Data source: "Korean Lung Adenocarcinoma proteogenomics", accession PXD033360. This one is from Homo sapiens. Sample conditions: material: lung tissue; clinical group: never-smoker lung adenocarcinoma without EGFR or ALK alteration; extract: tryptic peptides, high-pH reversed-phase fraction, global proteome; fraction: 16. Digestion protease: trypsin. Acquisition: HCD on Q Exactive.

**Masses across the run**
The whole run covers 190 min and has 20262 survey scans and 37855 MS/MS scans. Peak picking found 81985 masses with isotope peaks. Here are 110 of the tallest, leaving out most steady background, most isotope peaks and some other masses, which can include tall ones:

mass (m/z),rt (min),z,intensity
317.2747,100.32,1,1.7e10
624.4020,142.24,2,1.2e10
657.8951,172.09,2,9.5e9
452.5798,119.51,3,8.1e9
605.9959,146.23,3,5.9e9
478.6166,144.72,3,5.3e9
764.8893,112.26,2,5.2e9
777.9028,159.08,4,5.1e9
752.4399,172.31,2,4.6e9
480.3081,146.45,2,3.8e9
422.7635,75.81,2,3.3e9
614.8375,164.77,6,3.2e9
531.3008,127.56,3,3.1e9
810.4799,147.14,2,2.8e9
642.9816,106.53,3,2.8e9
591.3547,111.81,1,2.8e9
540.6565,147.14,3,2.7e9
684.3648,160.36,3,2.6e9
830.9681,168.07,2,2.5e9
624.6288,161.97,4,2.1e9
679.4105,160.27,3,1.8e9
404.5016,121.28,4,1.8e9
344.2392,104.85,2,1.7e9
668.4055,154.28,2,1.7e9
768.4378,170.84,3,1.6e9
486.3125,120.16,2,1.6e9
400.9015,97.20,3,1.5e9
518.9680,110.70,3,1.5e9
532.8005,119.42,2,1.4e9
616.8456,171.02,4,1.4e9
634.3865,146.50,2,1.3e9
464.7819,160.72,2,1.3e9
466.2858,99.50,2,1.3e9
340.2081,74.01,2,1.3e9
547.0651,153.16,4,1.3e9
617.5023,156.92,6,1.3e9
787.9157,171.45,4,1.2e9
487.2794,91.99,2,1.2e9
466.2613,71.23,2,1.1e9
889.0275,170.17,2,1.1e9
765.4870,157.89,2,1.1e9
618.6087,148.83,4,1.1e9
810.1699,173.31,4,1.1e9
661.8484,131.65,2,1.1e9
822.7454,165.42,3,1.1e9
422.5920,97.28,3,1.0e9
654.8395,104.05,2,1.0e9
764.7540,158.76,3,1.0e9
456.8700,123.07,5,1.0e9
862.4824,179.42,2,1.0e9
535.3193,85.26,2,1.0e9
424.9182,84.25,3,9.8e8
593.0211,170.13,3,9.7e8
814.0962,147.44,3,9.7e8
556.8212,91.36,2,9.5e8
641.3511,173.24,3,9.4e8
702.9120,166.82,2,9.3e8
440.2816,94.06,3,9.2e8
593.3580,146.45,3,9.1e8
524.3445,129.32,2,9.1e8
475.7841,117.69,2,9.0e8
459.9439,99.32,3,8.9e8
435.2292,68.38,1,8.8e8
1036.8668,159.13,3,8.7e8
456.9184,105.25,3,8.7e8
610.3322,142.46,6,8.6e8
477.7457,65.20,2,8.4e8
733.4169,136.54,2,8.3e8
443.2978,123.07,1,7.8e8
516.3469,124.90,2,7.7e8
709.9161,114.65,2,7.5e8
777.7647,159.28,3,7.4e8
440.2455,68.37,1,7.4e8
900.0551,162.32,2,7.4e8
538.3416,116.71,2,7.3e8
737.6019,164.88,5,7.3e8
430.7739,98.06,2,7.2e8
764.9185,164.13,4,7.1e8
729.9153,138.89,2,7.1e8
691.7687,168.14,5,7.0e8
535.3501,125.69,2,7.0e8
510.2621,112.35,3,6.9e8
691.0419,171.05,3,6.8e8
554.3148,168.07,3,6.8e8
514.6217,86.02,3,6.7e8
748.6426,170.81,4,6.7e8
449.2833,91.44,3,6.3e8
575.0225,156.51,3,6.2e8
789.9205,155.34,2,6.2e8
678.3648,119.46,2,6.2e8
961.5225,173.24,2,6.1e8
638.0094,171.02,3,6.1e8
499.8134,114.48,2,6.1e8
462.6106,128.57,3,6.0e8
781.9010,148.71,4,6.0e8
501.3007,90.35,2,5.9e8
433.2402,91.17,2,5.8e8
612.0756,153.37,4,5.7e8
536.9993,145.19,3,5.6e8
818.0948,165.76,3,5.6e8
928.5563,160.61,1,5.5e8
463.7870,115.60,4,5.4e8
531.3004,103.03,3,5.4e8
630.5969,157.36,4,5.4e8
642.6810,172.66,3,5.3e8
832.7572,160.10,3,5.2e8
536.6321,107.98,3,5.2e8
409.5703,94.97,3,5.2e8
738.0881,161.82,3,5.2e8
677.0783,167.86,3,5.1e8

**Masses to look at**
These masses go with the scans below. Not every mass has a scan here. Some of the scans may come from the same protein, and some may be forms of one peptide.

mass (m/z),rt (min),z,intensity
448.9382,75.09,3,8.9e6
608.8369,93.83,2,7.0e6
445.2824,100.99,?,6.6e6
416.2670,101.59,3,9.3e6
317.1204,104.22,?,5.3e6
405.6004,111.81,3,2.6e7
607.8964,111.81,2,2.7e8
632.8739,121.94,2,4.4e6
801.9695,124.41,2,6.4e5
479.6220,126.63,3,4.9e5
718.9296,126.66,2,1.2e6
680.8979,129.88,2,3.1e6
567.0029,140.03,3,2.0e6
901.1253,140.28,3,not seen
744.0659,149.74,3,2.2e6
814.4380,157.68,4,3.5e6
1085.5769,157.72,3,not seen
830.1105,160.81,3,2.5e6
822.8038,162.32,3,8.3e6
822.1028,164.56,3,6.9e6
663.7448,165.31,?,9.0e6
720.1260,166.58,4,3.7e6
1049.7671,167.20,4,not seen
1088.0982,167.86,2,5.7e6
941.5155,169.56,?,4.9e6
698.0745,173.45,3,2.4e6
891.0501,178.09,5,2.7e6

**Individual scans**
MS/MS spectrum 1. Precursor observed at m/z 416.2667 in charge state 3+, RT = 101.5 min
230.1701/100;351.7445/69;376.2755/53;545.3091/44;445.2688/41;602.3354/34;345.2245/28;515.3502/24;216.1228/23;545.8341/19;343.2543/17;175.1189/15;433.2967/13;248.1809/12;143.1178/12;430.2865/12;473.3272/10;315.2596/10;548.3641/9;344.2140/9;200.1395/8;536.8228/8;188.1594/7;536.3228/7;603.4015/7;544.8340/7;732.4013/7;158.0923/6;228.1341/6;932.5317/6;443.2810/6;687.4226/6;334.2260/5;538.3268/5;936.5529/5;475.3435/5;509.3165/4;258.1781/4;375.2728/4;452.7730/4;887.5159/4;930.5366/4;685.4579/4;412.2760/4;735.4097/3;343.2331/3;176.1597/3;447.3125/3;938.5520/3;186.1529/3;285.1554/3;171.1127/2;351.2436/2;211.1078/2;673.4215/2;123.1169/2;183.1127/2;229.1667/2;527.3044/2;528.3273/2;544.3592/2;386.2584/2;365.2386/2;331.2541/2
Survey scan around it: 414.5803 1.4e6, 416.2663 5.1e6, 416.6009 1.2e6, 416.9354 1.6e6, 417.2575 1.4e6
Top hit: [+229.1629]-LSDGIRK[+229.1629]
Probability: 95%
From: Transaldolase (TALDO1, P37837)
Peak labels: whole tag at 230.17, y2-NH3(2+) at 258.18, a1 at 315.26, y4-NH3(2+) at 343.23, b1 at 343.25, y4(2+) at 351.74, y1 at 376.28, b2-H2O at 412.28, b2 at 430.29, y6(2+) at 452.77, y2-NH3 at 515.35, b3-H2O at 527.30, b3 at 545.31, b4 at 602.34, y4-NH3 at 685.46, y6-NH3 at 887.52

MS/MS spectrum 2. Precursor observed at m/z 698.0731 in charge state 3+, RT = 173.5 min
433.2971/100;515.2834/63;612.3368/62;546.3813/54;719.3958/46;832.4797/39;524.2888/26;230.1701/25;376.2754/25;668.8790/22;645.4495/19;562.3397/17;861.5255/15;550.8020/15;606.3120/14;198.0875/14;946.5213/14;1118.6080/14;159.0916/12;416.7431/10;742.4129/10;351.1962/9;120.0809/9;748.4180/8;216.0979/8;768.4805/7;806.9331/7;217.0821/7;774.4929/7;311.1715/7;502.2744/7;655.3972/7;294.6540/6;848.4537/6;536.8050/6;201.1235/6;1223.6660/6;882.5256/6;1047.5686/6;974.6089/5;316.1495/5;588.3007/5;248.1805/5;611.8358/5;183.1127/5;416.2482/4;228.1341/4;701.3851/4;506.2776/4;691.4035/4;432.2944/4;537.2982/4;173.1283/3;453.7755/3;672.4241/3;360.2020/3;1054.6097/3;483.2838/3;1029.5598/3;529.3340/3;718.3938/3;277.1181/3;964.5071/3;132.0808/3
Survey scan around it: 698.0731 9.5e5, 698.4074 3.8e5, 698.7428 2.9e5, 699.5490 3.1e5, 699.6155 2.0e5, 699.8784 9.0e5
Top hit: [+229.1629]-AM[+15.9949]GTLLNTAISEVIGK[+229.1629]
Probability: 99%
From: Centromere/kinetochore protein zw10 homolog (ZW10, O43264)
Peak labels: internal IS-CO at 173.13, internal IS-H2O at 183.11, internal NT-H2O at 198.09, internal IS at 201.12, internal NT at 216.10, internal SE at 217.08, internal LN at 228.13, whole tag at 230.17, internal SEV at 316.15, y1 at 376.28, y2 at 433.30, y3 at 546.38, b4-H2O at 588.30, b4 at 606.31, y4 at 645.45, b5-CH4SO at 655.40, a5 at 691.40, b5-H2O at 701.39, b5 at 719.40, b6-CH4SO at 768.48, y5 at 774.49, b6 at 832.48, y6 at 861.53, b7-CH4SO at 882.53, b7 at 946.52, y7 at 974.61, b8-H2O at 1029.56, b8 at 1047.57, b9-CH4SO at 1054.61, b9 at 1118.61

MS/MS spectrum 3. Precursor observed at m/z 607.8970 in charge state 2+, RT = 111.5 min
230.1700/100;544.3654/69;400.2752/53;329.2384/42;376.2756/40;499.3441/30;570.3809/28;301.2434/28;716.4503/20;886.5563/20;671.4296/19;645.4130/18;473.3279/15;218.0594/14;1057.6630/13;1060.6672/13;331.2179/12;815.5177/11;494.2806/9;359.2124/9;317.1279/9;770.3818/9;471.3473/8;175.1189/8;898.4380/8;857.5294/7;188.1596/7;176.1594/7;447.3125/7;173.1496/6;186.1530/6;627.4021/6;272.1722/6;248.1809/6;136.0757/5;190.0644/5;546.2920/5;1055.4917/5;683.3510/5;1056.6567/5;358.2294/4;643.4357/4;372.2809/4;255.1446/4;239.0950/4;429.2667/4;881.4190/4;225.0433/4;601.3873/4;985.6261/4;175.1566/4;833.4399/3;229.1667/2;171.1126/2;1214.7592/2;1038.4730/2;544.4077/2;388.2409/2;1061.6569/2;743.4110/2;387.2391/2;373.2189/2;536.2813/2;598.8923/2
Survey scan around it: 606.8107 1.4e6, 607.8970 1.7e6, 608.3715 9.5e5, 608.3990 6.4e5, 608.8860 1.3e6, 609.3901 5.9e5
Top hit: [+229.1629]-VAVATPAK[+229.1629]
Probability: 99%
From: Nucleolin (NCL, P19338)
Peak labels: internal AV at 171.11, whole tag at 230.17, a1 at 301.24, b1 at 329.24, a2 at 372.28, y1 at 376.28, b2 at 400.28, y2 at 447.31, a3 at 471.35, b3 at 499.34, y3 at 544.37, b4 at 570.38, parent-H2O(2+) at 598.89, y4-H2O at 627.40, a5 at 643.44, y4 at 645.41, b5 at 671.43, y5 at 716.45, y6 at 815.52, y7 at 886.56

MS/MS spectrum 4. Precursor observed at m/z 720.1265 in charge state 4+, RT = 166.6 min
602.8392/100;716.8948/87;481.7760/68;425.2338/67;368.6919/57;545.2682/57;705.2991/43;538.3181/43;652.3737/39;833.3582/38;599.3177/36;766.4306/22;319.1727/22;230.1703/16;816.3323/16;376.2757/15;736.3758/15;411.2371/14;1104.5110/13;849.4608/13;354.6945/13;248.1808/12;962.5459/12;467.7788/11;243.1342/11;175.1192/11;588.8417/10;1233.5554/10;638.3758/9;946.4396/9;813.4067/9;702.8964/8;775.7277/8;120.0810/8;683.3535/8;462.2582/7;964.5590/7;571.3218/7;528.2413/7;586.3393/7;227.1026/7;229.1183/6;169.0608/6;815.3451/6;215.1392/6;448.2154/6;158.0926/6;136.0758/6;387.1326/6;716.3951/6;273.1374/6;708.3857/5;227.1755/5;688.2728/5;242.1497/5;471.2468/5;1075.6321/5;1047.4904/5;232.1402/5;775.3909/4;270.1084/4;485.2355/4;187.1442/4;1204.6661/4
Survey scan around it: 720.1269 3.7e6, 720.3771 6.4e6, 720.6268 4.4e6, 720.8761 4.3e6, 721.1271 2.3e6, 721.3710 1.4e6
Top hit: [+229.1629]-TMHHLLLEVEVIEGTLQC[+57.0215]PESGR
Probability: 99%
From: Multifunctional methyltransferase subunit TRM112-like protein (TRMT112, Q9UI30)
Peak labels: y1-NH3 at 158.09, y1 at 175.12, internal TL-CO at 187.14, internal TL at 215.14, internal PE at 227.10, internal LL at 227.18, internal EV at 229.12, whole tag at 230.17, y2 at 232.14, internal LQ at 242.15, internal LE at 243.13, y5(2+) at 273.14, y3 at 319.17, b4(2+) at 368.69, internal C[+57.0215]PE at 387.13, b5(2+) at 425.23, y4 at 448.22, b2 at 462.26, internal LEVE at 471.25, b6(2+) at 481.78, y5-NH3 at 528.24, b7(2+) at 538.32, y5 at 545.27, a3 at 571.32, b3 at 599.32, b8(2+) at 602.84, b9(2+) at 652.37, y6-NH3 at 688.27, y6 at 705.30, a4 at 708.39, b10(2+) at 716.89, b4 at 736.38, b11(2+) at 766.43, y7-H2O at 815.35, y7-NH3 at 816.33, y7 at 833.36, b5 at 849.46, y8 at 946.44, b6 at 962.55, y9 at 1047.49, b7 at 1075.63, y10 at 1104.51, b8 at 1204.67, y11 at 1233.56

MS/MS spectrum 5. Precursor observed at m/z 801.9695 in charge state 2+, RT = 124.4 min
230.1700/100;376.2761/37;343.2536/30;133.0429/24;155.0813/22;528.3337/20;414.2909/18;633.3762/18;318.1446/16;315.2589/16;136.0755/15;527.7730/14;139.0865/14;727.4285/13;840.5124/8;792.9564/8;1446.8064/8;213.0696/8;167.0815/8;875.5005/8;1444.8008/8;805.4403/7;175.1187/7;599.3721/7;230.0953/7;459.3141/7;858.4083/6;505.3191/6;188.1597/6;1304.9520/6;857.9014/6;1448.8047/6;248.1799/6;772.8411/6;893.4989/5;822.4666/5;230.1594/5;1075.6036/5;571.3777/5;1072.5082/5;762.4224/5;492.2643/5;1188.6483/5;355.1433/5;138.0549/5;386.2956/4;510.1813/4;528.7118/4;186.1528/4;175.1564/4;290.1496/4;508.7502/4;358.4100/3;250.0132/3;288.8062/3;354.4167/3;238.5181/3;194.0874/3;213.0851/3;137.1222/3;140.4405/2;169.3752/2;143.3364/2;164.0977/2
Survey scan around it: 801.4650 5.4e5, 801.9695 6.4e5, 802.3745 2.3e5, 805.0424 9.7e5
Top hit: [+229.1629]-LANAQLEGAEK[+229.1629] isolated at M+1
Probability: 99%
From: Protein Daple (CCDC88C, Q9P219)
Peak labels: whole tag at 230.17, a1 at 315.26, b1 at 343.25, y1 at 376.28, a2 at 386.30, b2 at 414.29, y2 at 505.32, b3 at 528.33, a4 at 571.38, b4 at 599.37, y4 at 633.38, b5 at 727.43, y5 at 762.42, parent-NH3(2+) at 792.96, b6 at 840.51, y6 at 875.50, y9 at 1188.65

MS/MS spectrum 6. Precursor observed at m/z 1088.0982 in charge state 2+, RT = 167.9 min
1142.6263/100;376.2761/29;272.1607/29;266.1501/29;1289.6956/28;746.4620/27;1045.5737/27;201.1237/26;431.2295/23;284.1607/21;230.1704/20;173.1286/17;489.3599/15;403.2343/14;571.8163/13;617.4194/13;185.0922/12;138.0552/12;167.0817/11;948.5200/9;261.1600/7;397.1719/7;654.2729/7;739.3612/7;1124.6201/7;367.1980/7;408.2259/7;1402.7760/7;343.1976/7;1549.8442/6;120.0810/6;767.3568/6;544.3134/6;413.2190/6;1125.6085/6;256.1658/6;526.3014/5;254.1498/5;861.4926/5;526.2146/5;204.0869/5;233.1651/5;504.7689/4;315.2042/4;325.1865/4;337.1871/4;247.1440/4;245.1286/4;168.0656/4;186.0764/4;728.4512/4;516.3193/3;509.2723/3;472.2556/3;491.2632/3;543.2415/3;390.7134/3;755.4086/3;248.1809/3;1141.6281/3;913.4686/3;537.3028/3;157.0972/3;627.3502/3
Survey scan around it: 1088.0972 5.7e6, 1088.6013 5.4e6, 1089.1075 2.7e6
Top hit: not identified

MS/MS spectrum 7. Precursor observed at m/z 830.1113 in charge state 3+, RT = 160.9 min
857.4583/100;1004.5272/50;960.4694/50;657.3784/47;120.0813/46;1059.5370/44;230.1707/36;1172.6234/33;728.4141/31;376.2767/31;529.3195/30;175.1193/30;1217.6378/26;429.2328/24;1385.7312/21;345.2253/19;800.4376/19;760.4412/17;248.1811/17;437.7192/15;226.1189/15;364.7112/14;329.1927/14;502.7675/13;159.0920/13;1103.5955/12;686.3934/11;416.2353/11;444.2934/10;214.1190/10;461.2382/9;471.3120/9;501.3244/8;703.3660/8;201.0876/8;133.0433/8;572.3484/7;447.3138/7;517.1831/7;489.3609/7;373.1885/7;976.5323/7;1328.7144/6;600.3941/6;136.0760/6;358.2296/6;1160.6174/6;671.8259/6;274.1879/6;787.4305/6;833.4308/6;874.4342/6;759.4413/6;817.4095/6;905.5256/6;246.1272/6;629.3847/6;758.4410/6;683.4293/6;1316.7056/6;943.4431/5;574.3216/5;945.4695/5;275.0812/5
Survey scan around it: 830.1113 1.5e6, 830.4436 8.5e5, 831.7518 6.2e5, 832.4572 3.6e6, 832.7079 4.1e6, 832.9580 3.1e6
Top hit: [+229.1629]-EGIQAEFVGGVLVC[+57.0215]NNQVAVR
Probability: 99%
From: Cleavage and polyadenylation specificity factor subunit 2 (CPSF2, Q9P2I0)
Peak labels: Imm-F at 120.08, Imm-C(cam) at 133.04, y1 at 175.12, internal AE at 201.09, internal VGG at 214.12, whole tag at 230.17, y2 at 274.19, internal C[+57.0215]N at 275.08, y3 at 345.23, internal LVC[+57.0215] at 373.19, b2 at 416.24, y4 at 444.29, a3 at 501.32, internal C[+57.0215]NNQ at 517.18, b3 at 529.32, y5 at 572.35, a4 at 629.38, b4 at 657.38, y6 at 686.39, b5 at 728.41, y7 at 800.44, b6 at 857.46, y8-NH3 at 943.44, y8 at 960.47, a7 at 976.53, b7 at 1004.53, y9 at 1059.54, b8 at 1103.60, b9 at 1160.62, y10 at 1172.62, b10 at 1217.64, b11 at 1316.71, y12 at 1328.71, y13 at 1385.73

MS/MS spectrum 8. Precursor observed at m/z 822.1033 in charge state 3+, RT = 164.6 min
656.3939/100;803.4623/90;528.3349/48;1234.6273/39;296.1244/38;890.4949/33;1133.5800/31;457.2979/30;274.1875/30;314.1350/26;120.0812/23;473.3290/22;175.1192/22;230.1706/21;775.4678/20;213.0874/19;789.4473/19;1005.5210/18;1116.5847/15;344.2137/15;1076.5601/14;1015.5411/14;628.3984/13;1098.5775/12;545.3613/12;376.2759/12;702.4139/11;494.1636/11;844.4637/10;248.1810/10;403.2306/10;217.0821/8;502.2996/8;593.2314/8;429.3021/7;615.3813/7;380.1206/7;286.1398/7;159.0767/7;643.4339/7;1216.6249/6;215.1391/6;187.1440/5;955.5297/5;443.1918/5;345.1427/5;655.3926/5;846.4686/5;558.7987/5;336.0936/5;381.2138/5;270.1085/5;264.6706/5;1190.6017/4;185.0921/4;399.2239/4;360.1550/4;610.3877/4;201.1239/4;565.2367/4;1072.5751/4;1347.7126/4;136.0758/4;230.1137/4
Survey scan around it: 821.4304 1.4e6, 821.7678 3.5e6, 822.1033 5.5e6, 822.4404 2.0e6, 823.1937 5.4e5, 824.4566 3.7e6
Top hit: [+229.1629]-NLAQFPDTITGADTSSLVEVR isolated at M+1
Probability: 99%
From: Ephrin type-A receptor 4 (EPHA4, P54764)
Peak labels: Imm-F at 120.08, internal TG at 159.08, y1 at 175.12, internal PD-CO at 185.09, internal TI-CO at 187.14, internal SL at 201.12, internal PD at 213.09, internal TI at 215.14, internal DT at 217.08, internal TGA at 230.11, whole tag at 230.17, y2 at 274.19, internal PDT-H2O at 296.12, internal PDT at 314.14, b1 at 344.21, internal TGAD at 345.14, internal FPD at 360.16, y3 at 403.23, a2 at 429.30, b2 at 457.30, y4 at 502.30, b3 at 528.33, y5 at 615.38, a4 at 628.40, b4 at 656.39, y6 at 702.41, a5 at 775.47, y7 at 789.45, b5 at 803.46, y8 at 890.49, y9 at 1005.52, b7 at 1015.54, y10 at 1076.56, b8-H2O at 1098.58, b8 at 1116.58, y11 at 1133.58, y12-H2O at 1216.62, y12 at 1234.63, y13 at 1347.71

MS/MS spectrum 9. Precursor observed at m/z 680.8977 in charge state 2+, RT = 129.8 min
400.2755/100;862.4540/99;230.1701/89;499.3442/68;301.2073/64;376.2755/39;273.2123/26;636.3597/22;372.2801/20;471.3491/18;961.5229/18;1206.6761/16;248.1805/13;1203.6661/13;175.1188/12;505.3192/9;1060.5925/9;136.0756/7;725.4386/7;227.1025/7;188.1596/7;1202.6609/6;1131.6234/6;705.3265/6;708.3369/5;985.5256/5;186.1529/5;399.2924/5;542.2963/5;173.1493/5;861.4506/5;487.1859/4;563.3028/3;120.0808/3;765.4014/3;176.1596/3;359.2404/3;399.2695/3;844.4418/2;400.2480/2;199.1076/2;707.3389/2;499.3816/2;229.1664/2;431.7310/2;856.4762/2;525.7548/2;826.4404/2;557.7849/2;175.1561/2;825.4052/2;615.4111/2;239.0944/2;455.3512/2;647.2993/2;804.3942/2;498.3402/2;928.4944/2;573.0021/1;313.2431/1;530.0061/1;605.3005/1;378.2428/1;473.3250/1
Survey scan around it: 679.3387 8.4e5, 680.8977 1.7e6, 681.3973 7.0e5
Top hit: [+229.1629]-AVVPEMEK[+229.1629]
Probability: 99%
From: Dehydrogenase/reductase SDR family member 4 (DHRS4, Q9BTZ2) (or a close relative)
Peak labels: internal PE-CO at 199.11, internal PE at 227.10, whole tag at 230.17, a1 at 273.21, b1 at 301.21, a2 at 372.28, y1 at 376.28, b2 at 400.28, y5(2+) at 431.73, a3 at 471.35, internal PEME at 487.19, b3 at 499.34, y2 at 505.32, y3 at 636.36, b5 at 725.44, y4 at 765.40, y5-H2O at 844.44, b6 at 856.48, y5 at 862.45, y6 at 961.52, b7 at 985.53, y7 at 1060.59

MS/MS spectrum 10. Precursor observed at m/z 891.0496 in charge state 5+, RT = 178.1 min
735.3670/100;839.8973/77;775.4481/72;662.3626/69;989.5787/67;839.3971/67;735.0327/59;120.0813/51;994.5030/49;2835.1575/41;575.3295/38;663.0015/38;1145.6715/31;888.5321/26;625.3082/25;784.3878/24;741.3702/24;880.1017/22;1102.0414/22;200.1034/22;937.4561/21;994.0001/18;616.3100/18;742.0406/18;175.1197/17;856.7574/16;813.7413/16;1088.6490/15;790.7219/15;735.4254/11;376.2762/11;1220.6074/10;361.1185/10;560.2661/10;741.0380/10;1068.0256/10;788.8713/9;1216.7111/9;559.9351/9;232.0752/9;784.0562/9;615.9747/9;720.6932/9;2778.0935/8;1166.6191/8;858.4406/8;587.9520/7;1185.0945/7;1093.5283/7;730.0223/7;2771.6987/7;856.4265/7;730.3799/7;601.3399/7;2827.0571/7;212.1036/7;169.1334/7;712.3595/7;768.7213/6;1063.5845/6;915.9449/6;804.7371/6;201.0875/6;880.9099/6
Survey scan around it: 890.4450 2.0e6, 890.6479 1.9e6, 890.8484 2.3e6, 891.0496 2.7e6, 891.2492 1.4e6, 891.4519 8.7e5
Top hit: [+229.1629]-ELEEQHGIHC[+57.0215]NM[+15.9949]TLLFSFAQAVAC[+57.0215]AEAGVTLISPFVGR isolated at M+3
Probability: 90%
From: Transaldolase (TALDO1, P37837)
Peak labels: Imm-F at 120.08, y1 at 175.12, internal C[+57.0215]AE at 361.12, y5 at 575.33, b3 at 601.34, y6 at 662.36, b4 at 730.38, y7 at 775.45, b11(2+) at 788.87, b5 at 858.44, y8 at 888.53, y9 at 989.58, y10 at 1088.65, y11 at 1145.67, y12 at 1216.71

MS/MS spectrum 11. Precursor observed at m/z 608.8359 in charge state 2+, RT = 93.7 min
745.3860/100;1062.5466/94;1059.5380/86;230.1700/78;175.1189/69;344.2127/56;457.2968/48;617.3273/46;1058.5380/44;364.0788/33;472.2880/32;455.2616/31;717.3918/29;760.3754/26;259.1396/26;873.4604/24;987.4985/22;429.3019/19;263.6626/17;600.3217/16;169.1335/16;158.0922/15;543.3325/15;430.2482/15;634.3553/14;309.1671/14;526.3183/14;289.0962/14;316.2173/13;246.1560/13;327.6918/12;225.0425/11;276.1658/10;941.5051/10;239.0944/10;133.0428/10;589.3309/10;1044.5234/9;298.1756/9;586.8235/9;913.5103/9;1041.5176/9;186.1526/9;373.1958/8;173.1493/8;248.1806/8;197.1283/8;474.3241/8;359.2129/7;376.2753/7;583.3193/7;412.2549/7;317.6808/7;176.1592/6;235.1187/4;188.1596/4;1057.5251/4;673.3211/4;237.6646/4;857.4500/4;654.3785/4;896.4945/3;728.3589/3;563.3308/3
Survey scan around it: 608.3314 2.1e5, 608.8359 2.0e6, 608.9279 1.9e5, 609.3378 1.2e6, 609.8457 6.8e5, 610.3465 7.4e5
Top hit: [+229.1629]-NIC[+57.0215]QPVTR
Probability: 98%
From: Schlafen family member 5 (SLFN5, Q08AF3)
Peak labels: Imm-C(cam) at 133.04, y1-NH3 at 158.09, internal PV-CO at 169.13, y1 at 175.12, internal PV at 197.13, whole tag at 230.17, y2-NH3 at 259.14, y2 at 276.17, internal C[+57.0215]Q at 289.10, internal PVT at 298.18, a1 at 316.22, b1 at 344.21, a2 at 429.30, y4-NH3 at 455.26, b2 at 457.30, y4 at 472.29, y5-NH3 at 583.32, a3 at 589.33, parent-NH3(2+) at 600.32, b3 at 617.33, a4 at 717.39, b4-NH3 at 728.36, b4 at 745.39, y6 at 760.38, y7 at 873.46, a6 at 913.51, b6 at 941.51

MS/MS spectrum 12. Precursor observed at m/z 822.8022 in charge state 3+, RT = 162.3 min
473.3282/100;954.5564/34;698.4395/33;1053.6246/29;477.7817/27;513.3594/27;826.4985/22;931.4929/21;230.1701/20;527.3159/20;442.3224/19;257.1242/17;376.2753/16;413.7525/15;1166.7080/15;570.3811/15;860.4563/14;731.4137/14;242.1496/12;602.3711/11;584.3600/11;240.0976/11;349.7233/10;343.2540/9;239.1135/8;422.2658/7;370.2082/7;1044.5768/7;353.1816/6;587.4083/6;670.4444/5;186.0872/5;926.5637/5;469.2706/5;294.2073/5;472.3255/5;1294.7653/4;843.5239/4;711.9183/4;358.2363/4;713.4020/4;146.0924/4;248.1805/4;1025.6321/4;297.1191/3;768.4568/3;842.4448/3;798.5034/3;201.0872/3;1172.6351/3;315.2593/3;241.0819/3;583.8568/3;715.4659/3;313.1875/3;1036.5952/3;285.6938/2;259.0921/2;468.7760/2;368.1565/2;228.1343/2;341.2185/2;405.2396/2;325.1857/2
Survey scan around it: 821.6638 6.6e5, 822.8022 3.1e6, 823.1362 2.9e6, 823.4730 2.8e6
Top hit: [+229.1629]-LVAGQQQVLQQLAEEEPK[+229.1629]
Probability: 99%
From: 1-phosphatidylinositol 4,5-bisphosphate phosphodiesterase beta-3 (PLCB3, Q01970)
Peak labels: internal GQ at 186.09, internal AE at 201.09, internal QV at 228.13, whole tag at 230.17, internal EE-H2O at 241.08, internal LQ at 242.15, internal QQ at 257.12, internal EE at 259.09, internal QLA at 313.19, a1 at 315.26, internal QVL at 341.22, b1 at 343.25, internal LQQ at 370.21, y1 at 376.28, b2 at 442.32, y2 at 473.33, b3 at 513.36, b4 at 570.38, y3-H2O at 584.36, y3 at 602.37, a5 at 670.44, b5 at 698.44, y4-H2O at 713.40, y4 at 731.41, a6 at 798.50, b6 at 826.50, y5-H2O at 842.44, y5 at 860.46, a7 at 926.56, y6 at 931.49, b7 at 954.56, a8 at 1025.63, b8-NH3 at 1036.60, y7 at 1044.58, b8 at 1053.62, b9 at 1166.71, y8 at 1172.64, b10 at 1294.77

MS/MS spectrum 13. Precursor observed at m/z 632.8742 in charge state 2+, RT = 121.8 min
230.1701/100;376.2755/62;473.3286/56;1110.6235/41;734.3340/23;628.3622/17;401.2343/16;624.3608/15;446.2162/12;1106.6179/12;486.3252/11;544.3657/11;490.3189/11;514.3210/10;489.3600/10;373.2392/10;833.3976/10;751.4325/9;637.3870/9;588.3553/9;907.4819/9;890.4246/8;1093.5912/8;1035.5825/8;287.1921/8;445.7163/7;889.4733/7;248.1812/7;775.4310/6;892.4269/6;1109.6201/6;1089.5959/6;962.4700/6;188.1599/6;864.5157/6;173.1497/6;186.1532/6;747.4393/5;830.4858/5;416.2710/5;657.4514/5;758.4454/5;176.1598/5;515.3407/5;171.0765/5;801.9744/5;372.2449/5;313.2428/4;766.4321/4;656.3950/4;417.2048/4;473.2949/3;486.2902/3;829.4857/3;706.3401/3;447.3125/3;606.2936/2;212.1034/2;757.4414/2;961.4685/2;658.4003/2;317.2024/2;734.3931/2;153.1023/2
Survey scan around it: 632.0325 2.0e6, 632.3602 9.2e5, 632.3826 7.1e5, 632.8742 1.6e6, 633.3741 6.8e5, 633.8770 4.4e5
Top hit: [+229.1629]-GNLNFNK[+229.1629]
Probability: 99%
From: Nucleolin (NCL, P19338)
Peak labels: whole tag at 230.17, b1 at 287.19, a2 at 373.24, y1 at 376.28, b2 at 401.23, y2-NH3 at 473.29, a3 at 486.33, y2 at 490.32, b3 at 514.32, parent-NH3(2+) at 624.36, b4 at 628.36, y3 at 637.39, a5 at 747.44, y4 at 751.43, b5 at 775.43, y5 at 864.52, b6 at 889.47

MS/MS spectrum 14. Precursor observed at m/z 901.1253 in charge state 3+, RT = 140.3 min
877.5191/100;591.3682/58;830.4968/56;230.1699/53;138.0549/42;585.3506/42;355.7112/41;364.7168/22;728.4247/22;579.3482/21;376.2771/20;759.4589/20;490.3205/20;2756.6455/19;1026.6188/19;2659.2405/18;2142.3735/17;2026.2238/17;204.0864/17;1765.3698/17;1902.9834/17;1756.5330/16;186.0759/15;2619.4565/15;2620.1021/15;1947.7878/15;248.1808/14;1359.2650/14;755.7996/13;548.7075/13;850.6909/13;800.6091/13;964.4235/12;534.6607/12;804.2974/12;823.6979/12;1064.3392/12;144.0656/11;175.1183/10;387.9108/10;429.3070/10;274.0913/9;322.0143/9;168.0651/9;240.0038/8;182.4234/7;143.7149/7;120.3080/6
Top hit: unidentified

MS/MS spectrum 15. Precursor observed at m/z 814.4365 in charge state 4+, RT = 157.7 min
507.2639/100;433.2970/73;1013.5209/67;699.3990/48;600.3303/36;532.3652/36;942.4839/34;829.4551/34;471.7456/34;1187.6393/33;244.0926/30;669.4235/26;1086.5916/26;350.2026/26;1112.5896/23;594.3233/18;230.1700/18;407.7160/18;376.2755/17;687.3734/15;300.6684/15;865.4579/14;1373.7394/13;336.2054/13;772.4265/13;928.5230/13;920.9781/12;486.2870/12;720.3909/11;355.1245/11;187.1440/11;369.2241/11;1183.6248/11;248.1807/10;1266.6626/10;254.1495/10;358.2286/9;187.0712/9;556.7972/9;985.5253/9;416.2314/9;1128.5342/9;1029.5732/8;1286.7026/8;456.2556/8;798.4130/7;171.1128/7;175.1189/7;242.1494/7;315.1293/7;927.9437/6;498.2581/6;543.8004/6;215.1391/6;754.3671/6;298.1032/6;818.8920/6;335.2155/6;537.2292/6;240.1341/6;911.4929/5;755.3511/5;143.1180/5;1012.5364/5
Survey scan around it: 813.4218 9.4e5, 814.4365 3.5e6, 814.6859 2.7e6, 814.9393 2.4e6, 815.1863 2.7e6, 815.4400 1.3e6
Top hit: [+229.1629]-QQNVDQAVATLQGEGLSVTGTVC[+57.0215]HVGK[+229.1629]
Probability: 99%
From: Dehydrogenase/reductase SDR family member 4 (DHRS4, Q9BTZ2) (or a close relative)
Peak labels: internal AV-CO at 143.12, internal AV at 171.11, internal GE at 187.07, internal TL-CO at 187.14, internal TL at 215.14, whole tag at 230.17, internal LQ at 242.15, internal DQ at 244.09, internal DQA at 315.13, y4(2+) at 335.22, b1 at 358.23, y1 at 376.28, y2 at 433.30, y6-NH3(2+) at 456.26, b2 at 486.29, y3 at 532.37, y8(2+) at 543.80, y9(2+) at 594.32, b3 at 600.33, y4 at 669.42, y11(2+) at 687.37, b4 at 699.40, y13(2+) at 772.43, y5 at 829.46, y15(2+) at 865.46, y6-NH3 at 911.49, y16-NH3(2+) at 920.98, y6 at 928.52, b6 at 942.48, a7 at 985.53, y7-NH3 at 1012.54, b7 at 1013.52, y7 at 1029.57, y8 at 1086.59, b8 at 1112.59, b9 at 1183.62, y9 at 1187.64, b10-H2O at 1266.66, y10 at 1286.70, y11 at 1373.74

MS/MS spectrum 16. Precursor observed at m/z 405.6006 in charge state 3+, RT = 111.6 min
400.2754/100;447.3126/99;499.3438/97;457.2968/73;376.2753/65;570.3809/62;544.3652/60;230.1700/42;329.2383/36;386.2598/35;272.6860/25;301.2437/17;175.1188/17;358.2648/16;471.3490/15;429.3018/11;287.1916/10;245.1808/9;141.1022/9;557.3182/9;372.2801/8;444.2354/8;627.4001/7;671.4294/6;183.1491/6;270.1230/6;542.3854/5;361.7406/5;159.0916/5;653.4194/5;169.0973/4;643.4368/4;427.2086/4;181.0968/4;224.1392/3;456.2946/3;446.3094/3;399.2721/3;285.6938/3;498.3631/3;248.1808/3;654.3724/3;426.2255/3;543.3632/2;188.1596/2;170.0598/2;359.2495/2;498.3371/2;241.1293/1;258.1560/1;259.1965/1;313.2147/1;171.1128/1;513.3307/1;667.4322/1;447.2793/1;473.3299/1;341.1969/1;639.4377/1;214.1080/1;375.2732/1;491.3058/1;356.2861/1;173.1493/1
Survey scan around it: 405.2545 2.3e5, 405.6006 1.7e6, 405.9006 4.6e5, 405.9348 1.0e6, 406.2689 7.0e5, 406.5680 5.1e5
The same neutral mass as scan 3, at another charge and at about the same time. Shared peaks include that scan's b1, b2, b3, b4, b5, y1, y2 and y3.
Top hit: [+229.1629]-VAVATPAK[+229.1629]
Probability: 99%
From: Nucleolin (NCL, P19338)
Peak labels: internal PA-CO at 141.10, internal PA at 169.10, internal AV at 171.11, whole tag at 230.17, y3(2+) at 272.69, a1 at 301.24, b1 at 329.24, y1-H2O at 358.26, y1-NH3 at 359.25, a2 at 372.28, y1 at 376.28, b2 at 400.28, y2-H2O at 429.30, y2 at 447.31, a3 at 471.35, b3 at 499.34, a4 at 542.39, y3 at 544.37, b4 at 570.38, y4-H2O at 627.40, a5 at 643.44, b5-H2O at 653.42, b5 at 671.43

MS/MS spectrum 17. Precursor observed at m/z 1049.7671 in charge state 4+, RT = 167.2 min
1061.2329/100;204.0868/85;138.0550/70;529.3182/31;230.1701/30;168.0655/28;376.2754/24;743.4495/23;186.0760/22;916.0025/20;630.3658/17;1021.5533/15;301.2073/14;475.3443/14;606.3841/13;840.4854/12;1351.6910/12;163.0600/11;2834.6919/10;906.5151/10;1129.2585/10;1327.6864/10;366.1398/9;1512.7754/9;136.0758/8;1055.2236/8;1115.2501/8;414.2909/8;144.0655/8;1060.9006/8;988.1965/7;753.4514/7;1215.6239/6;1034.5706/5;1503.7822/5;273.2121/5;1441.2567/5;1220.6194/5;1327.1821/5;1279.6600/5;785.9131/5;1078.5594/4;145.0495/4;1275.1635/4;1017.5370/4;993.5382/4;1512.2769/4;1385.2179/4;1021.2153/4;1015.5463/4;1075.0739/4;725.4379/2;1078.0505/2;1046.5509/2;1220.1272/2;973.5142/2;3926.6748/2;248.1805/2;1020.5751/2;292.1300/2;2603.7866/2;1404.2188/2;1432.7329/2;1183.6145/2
Top hit: [+229.1629]-AIDTIYQTTDFSGIRN[+1216.4229]ISFMVK[+229.1629] isolated at M+1
Probability: 90%
From: Disintegrin and metalloproteinase domain-containing protein 10 (ADAM10, O14672)
Peak labels: Imm-Y at 136.08, oxonium HexNAc fragment at 138.06, oxonium HexNAc fragment at 144.07, oxonium HexNAc-2H2O at 168.07, oxonium HexNAc-H2O at 186.08, oxonium HexNAc at 204.09, whole tag at 230.17, a1 at 273.21, internal YQ at 292.13, b1 at 301.21, oxonium HexHexNAc at 366.14, y1 at 376.28, b2 at 414.29, y2 at 475.34, b3 at 529.32, y3 at 606.38, b4 at 630.37, b5-H2O at 725.44, b5 at 743.45, y4 at 753.45, y5 at 840.49, b6 at 906.52, Y0(3+) at 993.54, b7-NH3 at 1017.54, b7 at 1034.57, Y1(3+) at 1061.23, b10 at 1351.69

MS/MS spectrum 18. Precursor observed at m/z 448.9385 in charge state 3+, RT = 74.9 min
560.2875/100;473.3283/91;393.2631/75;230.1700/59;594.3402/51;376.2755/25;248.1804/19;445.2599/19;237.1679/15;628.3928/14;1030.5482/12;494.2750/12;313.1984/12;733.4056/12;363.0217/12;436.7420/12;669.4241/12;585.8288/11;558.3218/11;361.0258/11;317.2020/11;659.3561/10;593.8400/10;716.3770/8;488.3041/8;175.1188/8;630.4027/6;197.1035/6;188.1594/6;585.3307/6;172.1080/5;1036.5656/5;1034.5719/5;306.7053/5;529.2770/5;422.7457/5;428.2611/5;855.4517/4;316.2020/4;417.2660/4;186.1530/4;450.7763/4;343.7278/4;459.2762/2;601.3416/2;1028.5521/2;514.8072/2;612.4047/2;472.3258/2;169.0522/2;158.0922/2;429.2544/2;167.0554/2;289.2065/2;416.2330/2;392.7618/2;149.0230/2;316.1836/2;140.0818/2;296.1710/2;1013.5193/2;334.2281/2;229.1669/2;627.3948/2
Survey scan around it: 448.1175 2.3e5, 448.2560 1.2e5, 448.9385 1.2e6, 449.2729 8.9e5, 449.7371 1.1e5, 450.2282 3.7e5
Top hit: [+229.1629]-SQDVGRPK[+229.1629]
Probability: 99%
From: Ubiquitin-like modifier-activating enzyme 7 (UBA7, P41226)
Peak labels: whole tag at 230.17, y2(2+) at 237.17, a1 at 289.21, y3-NH3(2+) at 306.71, internal VGR at 313.20, b1 at 317.20, y4(2+) at 343.73, y1 at 376.28, y5(2+) at 393.26, a2 at 417.27, b6(2+) at 436.74, b2 at 445.26, y6(2+) at 450.78, y2 at 473.33, y7(2+) at 514.81, b3 at 560.29, y3-NH3 at 612.40, b4 at 659.36, y4-NH3 at 669.42, b5 at 716.38, b6-NH3 at 855.45

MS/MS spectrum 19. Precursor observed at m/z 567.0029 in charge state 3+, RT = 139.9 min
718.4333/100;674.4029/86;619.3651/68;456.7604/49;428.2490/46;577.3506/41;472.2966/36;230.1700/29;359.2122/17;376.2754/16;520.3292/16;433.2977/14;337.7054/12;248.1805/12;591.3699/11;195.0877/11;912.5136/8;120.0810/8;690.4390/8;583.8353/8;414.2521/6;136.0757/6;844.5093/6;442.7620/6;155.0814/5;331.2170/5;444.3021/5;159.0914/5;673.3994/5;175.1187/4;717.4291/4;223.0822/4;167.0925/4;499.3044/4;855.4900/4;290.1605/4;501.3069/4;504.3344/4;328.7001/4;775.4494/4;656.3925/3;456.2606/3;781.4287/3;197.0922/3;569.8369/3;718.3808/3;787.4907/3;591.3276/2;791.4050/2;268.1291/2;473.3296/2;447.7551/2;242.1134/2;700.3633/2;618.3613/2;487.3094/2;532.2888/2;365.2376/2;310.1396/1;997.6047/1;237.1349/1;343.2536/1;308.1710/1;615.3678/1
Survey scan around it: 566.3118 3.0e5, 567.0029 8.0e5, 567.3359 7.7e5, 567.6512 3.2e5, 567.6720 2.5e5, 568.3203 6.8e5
Top hit: [+229.1629]-ELFVHGLPGSGK[+229.1629]
Probability: 99%
From: Schlafen family member 5 (SLFN5, Q08AF3) (or a close relative)
Peak labels: Imm-F at 120.08, internal PG at 155.08, internal HG-CO at 167.09, internal HG at 195.09, whole tag at 230.17, internal VH at 237.13, internal PGS at 242.11, internal HGL at 308.17, y5-H2O(2+) at 328.70, a1 at 331.22, y5(2+) at 337.71, b1 at 359.21, y1 at 376.28, b5(2+) at 428.25, y2 at 433.30, a2 at 444.30, b6-H2O(2+) at 447.76, b6(2+) at 456.76, b2 at 472.30, y3 at 520.33, y4 at 577.35, a3 at 591.37, b3 at 619.37, y5-H2O at 656.39, y5 at 674.40, a4 at 690.44, b4 at 718.43, y6 at 787.49, y7 at 844.51, b5 at 855.49, b6 at 912.51

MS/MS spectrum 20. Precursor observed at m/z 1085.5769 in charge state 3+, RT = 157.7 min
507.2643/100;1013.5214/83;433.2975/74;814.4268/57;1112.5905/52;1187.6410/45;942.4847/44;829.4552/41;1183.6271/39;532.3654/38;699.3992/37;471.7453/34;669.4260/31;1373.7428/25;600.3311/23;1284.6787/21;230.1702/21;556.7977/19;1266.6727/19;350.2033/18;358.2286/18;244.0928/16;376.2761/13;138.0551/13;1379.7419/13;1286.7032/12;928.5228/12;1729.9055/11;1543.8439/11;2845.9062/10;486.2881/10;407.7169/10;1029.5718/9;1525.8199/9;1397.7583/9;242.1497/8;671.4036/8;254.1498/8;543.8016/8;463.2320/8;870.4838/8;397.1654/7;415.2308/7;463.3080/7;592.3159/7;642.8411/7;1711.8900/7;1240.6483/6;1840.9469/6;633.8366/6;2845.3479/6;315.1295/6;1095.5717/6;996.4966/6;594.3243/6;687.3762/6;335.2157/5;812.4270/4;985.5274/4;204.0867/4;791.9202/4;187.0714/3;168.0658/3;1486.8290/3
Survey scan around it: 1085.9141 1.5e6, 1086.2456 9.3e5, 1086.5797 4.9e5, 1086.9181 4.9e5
The same neutral mass as scan 15, in a different charge state and at about the same time. The peaks in common include that scan's y6, y7, y8(2+), y9, y9(2+), y10, y11 and y11(2+).
Top hit: [+229.1629]-QQNVDQAVATLQGEGLSVTGTVC[+57.0215]HVGK[+229.1629]
Probability: 99%
From: Dehydrogenase/reductase SDR family member 4 (DHRS4, Q9BTZ2) (or a close relative)
Peak labels: internal GE at 187.07, whole tag at 230.17, internal LQ at 242.15, internal DQ at 244.09, internal DQA at 315.13, y4(2+) at 335.22, b1 at 358.23, y1 at 376.28, internal VC[+57.0215]H at 397.17, y5(2+) at 415.23, y2 at 433.30, b2 at 486.29, y3 at 532.37, y8(2+) at 543.80, y9(2+) at 594.32, b3 at 600.33, y4 at 669.43, a4 at 671.40, y11(2+) at 687.38, b4 at 699.40, y5-NH3 at 812.43, b5 at 814.43, y5 at 829.46, y6 at 928.52, b6 at 942.48, a7 at 985.53, b7-NH3 at 996.50, b7 at 1013.52, y7 at 1029.57, b8-NH3 at 1095.57, b8 at 1112.59, b9 at 1183.63, y9 at 1187.64, b10-H2O at 1266.67, b10 at 1284.68, y10 at 1286.70, y11 at 1373.74, b11-H2O at 1379.74, b11 at 1397.76, y12 at 1486.83, b12 at 1525.82, y13 at 1543.84, b14 at 1711.89, y15 at 1729.91, y16-NH3 at 1840.95

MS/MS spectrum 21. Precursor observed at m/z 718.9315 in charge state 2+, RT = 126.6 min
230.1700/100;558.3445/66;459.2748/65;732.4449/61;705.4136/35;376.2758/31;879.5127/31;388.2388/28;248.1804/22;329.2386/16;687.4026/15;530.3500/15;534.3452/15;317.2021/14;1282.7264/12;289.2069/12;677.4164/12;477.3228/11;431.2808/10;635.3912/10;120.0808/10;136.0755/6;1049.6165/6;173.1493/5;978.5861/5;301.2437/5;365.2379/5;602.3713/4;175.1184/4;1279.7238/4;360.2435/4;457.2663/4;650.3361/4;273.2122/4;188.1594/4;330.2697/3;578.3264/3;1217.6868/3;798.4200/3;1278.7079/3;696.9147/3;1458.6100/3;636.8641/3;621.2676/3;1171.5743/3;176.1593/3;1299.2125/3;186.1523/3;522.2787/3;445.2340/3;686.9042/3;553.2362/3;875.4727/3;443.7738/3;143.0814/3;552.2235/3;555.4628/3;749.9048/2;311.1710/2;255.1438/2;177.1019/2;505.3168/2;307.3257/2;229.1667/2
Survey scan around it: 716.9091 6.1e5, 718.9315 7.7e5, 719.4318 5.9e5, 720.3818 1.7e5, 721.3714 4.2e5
Top hit: [+229.1629]-SAAVFPTGTK[+229.1629]
Probability: 99%
From: Isoform 3 of Xaa-Pro aminopeptidase 1 (XPNPEP1, Q9NQW7-3) (or a close relative)
Peak labels: Imm-F at 120.08, internal AA at 143.08, whole tag at 230.17, a1 at 289.21, b1 at 317.20, a2 at 360.24, y1 at 376.28, b2 at 388.24, a3 at 431.28, b3 at 459.27, y2 at 477.32, a4 at 530.35, y3 at 534.35, b4 at 558.34, y4 at 635.39, a5 at 677.42, b5-H2O at 687.40, b5 at 705.41, y5 at 732.44, y6 at 879.51, y7 at 978.59, y8 at 1049.62

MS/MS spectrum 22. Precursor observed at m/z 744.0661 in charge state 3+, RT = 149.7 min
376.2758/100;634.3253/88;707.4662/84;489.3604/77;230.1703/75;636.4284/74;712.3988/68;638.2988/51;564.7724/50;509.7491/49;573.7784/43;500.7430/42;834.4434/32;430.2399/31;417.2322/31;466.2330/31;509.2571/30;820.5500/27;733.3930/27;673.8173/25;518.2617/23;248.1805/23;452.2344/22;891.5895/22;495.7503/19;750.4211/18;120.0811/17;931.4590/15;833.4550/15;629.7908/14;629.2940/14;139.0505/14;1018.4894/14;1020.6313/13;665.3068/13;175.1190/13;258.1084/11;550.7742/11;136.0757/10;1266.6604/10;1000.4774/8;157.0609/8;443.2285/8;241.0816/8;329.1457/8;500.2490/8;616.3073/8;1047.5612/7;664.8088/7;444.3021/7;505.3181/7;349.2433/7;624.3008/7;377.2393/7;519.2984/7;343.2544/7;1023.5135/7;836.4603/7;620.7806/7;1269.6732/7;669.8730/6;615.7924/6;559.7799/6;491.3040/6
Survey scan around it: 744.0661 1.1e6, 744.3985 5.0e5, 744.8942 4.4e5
Top hit: [+229.1629]-TSTDVM[+15.9949]DSQEALAFLK[+229.1629]
Probability: 90%
From: Schlafen family member 5 (SLFN5, Q08AF3)
Peak labels: Imm-F at 120.08, whole tag at 230.17, internal QEA at 329.15, y1 at 376.28, y2 at 489.36, a3 at 491.30, b3 at 519.30, b4 at 634.33, y3 at 636.43, y4 at 707.47, b5 at 733.39, y5 at 820.55, y6 at 891.59, b7-CH4SO at 931.46, b8-CH4SO at 1018.49, y7 at 1020.63

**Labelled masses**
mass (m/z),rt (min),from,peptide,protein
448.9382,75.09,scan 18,[+229.1629]-SQDVGRPK[+229.1629],UBA7
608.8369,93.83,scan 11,[+229.1629]-NIC[+57.0215]QPVTR,SLFN5
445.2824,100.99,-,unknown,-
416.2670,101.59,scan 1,[+229.1629]-LSDGIRK[+229.1629],TALDO1
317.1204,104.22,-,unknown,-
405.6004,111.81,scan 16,[+229.1629]-VAVATPAK[+229.1629],NCL
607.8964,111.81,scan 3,[+229.1629]-VAVATPAK[+229.1629],NCL
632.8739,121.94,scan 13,[+229.1629]-GNLNFNK[+229.1629],NCL
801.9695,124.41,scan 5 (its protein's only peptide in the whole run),[+229.1629]-LANAQLEGAEK[+229.1629] isolated at M+1,CCDC88C (rests on one peptide)
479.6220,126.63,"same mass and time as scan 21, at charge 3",[+229.1629]-SAAVFPTGTK[+229.1629],XPNPEP1 (or a close relative)
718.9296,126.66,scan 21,[+229.1629]-SAAVFPTGTK[+229.1629],XPNPEP1 (or a close relative)
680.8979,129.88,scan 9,[+229.1629]-AVVPEMEK[+229.1629],DHRS4 (or a close relative)
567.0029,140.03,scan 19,[+229.1629]-ELFVHGLPGSGK[+229.1629],SLFN5 (or a close relative)
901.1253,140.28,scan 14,unknown,-
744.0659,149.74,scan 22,[+229.1629]-TSTDVM[+15.9949]DSQEALAFLK[+229.1629],SLFN5
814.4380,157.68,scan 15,[+229.1629]-QQNVDQAVATLQGEGLSVTGTVC[+57.0215]HVGK[+229.1629],DHRS4 (or a close relative)
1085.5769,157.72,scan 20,[+229.1629]-QQNVDQAVATLQGEGLSVTGTVC[+57.0215]HVGK[+229.1629],DHRS4 (or a close relative)
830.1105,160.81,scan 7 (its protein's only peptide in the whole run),[+229.1629]-EGIQAEFVGGVLVC[+57.0215]NNQVAVR,CPSF2 (rests on one peptide)
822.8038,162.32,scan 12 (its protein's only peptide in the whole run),[+229.1629]-LVAGQQQVLQQLAEEEPK[+229.1629],PLCB3 (rests on one peptide)
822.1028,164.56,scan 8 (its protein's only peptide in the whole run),[+229.1629]-NLAQFPDTITGADTSSLVEVR isolated at M+1,EPHA4 (rests on one peptide)
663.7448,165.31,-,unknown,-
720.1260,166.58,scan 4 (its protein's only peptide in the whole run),[+229.1629]-TMHHLLLEVEVIEGTLQC[+57.0215]PESGR,TRMT112 (rests on one peptide)
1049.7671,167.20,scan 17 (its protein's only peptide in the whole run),[+229.1629]-AIDTIYQTTDFSGIRN[+1216.4229]ISFMVK[+229.1629] isolated at M+1,ADAM10 (rests on one peptide)
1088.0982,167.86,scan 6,unknown,-
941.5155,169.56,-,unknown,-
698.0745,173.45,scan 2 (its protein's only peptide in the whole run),[+229.1629]-AM[+15.9949]GTLLNTAISEVIGK[+229.1629],ZW10 (rests on one peptide)
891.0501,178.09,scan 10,[+229.1629]-ELEEQHGIHC[+57.0215]NM[+15.9949]TLLFSFAQAVAC[+57.0215]AEAGVTLISPFVGR isolated at M+3,TALDO1

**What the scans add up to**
- Scans 1 and 10: 2 peptides of Transaldolase (TALDO1, P37837). These scans cover residues 155-192 and 308-314 of its 337 residues.
- Scans 3, 13 and 16: 2 peptides of Nucleolin (NCL, P19338). These scans cover residues 72-79 and 312-318 of its 710 residues.
- Scans 9, 15 and 20: 2 peptides of Dehydrogenase/reductase SDR family member 4 (DHRS4, Q9BTZ2). These scans cover residues 66-92 and 151-158 of its 278 residues. Each could also come from a close relative.
- Scans 11, 19 and 22: 3 peptides of Schlafen family member 5 (SLFN5, Q08AF3). These scans cover residues 123-138, 573-584 and 625-632 of its 891 residues. 1 of the peptides could also come from a close relative.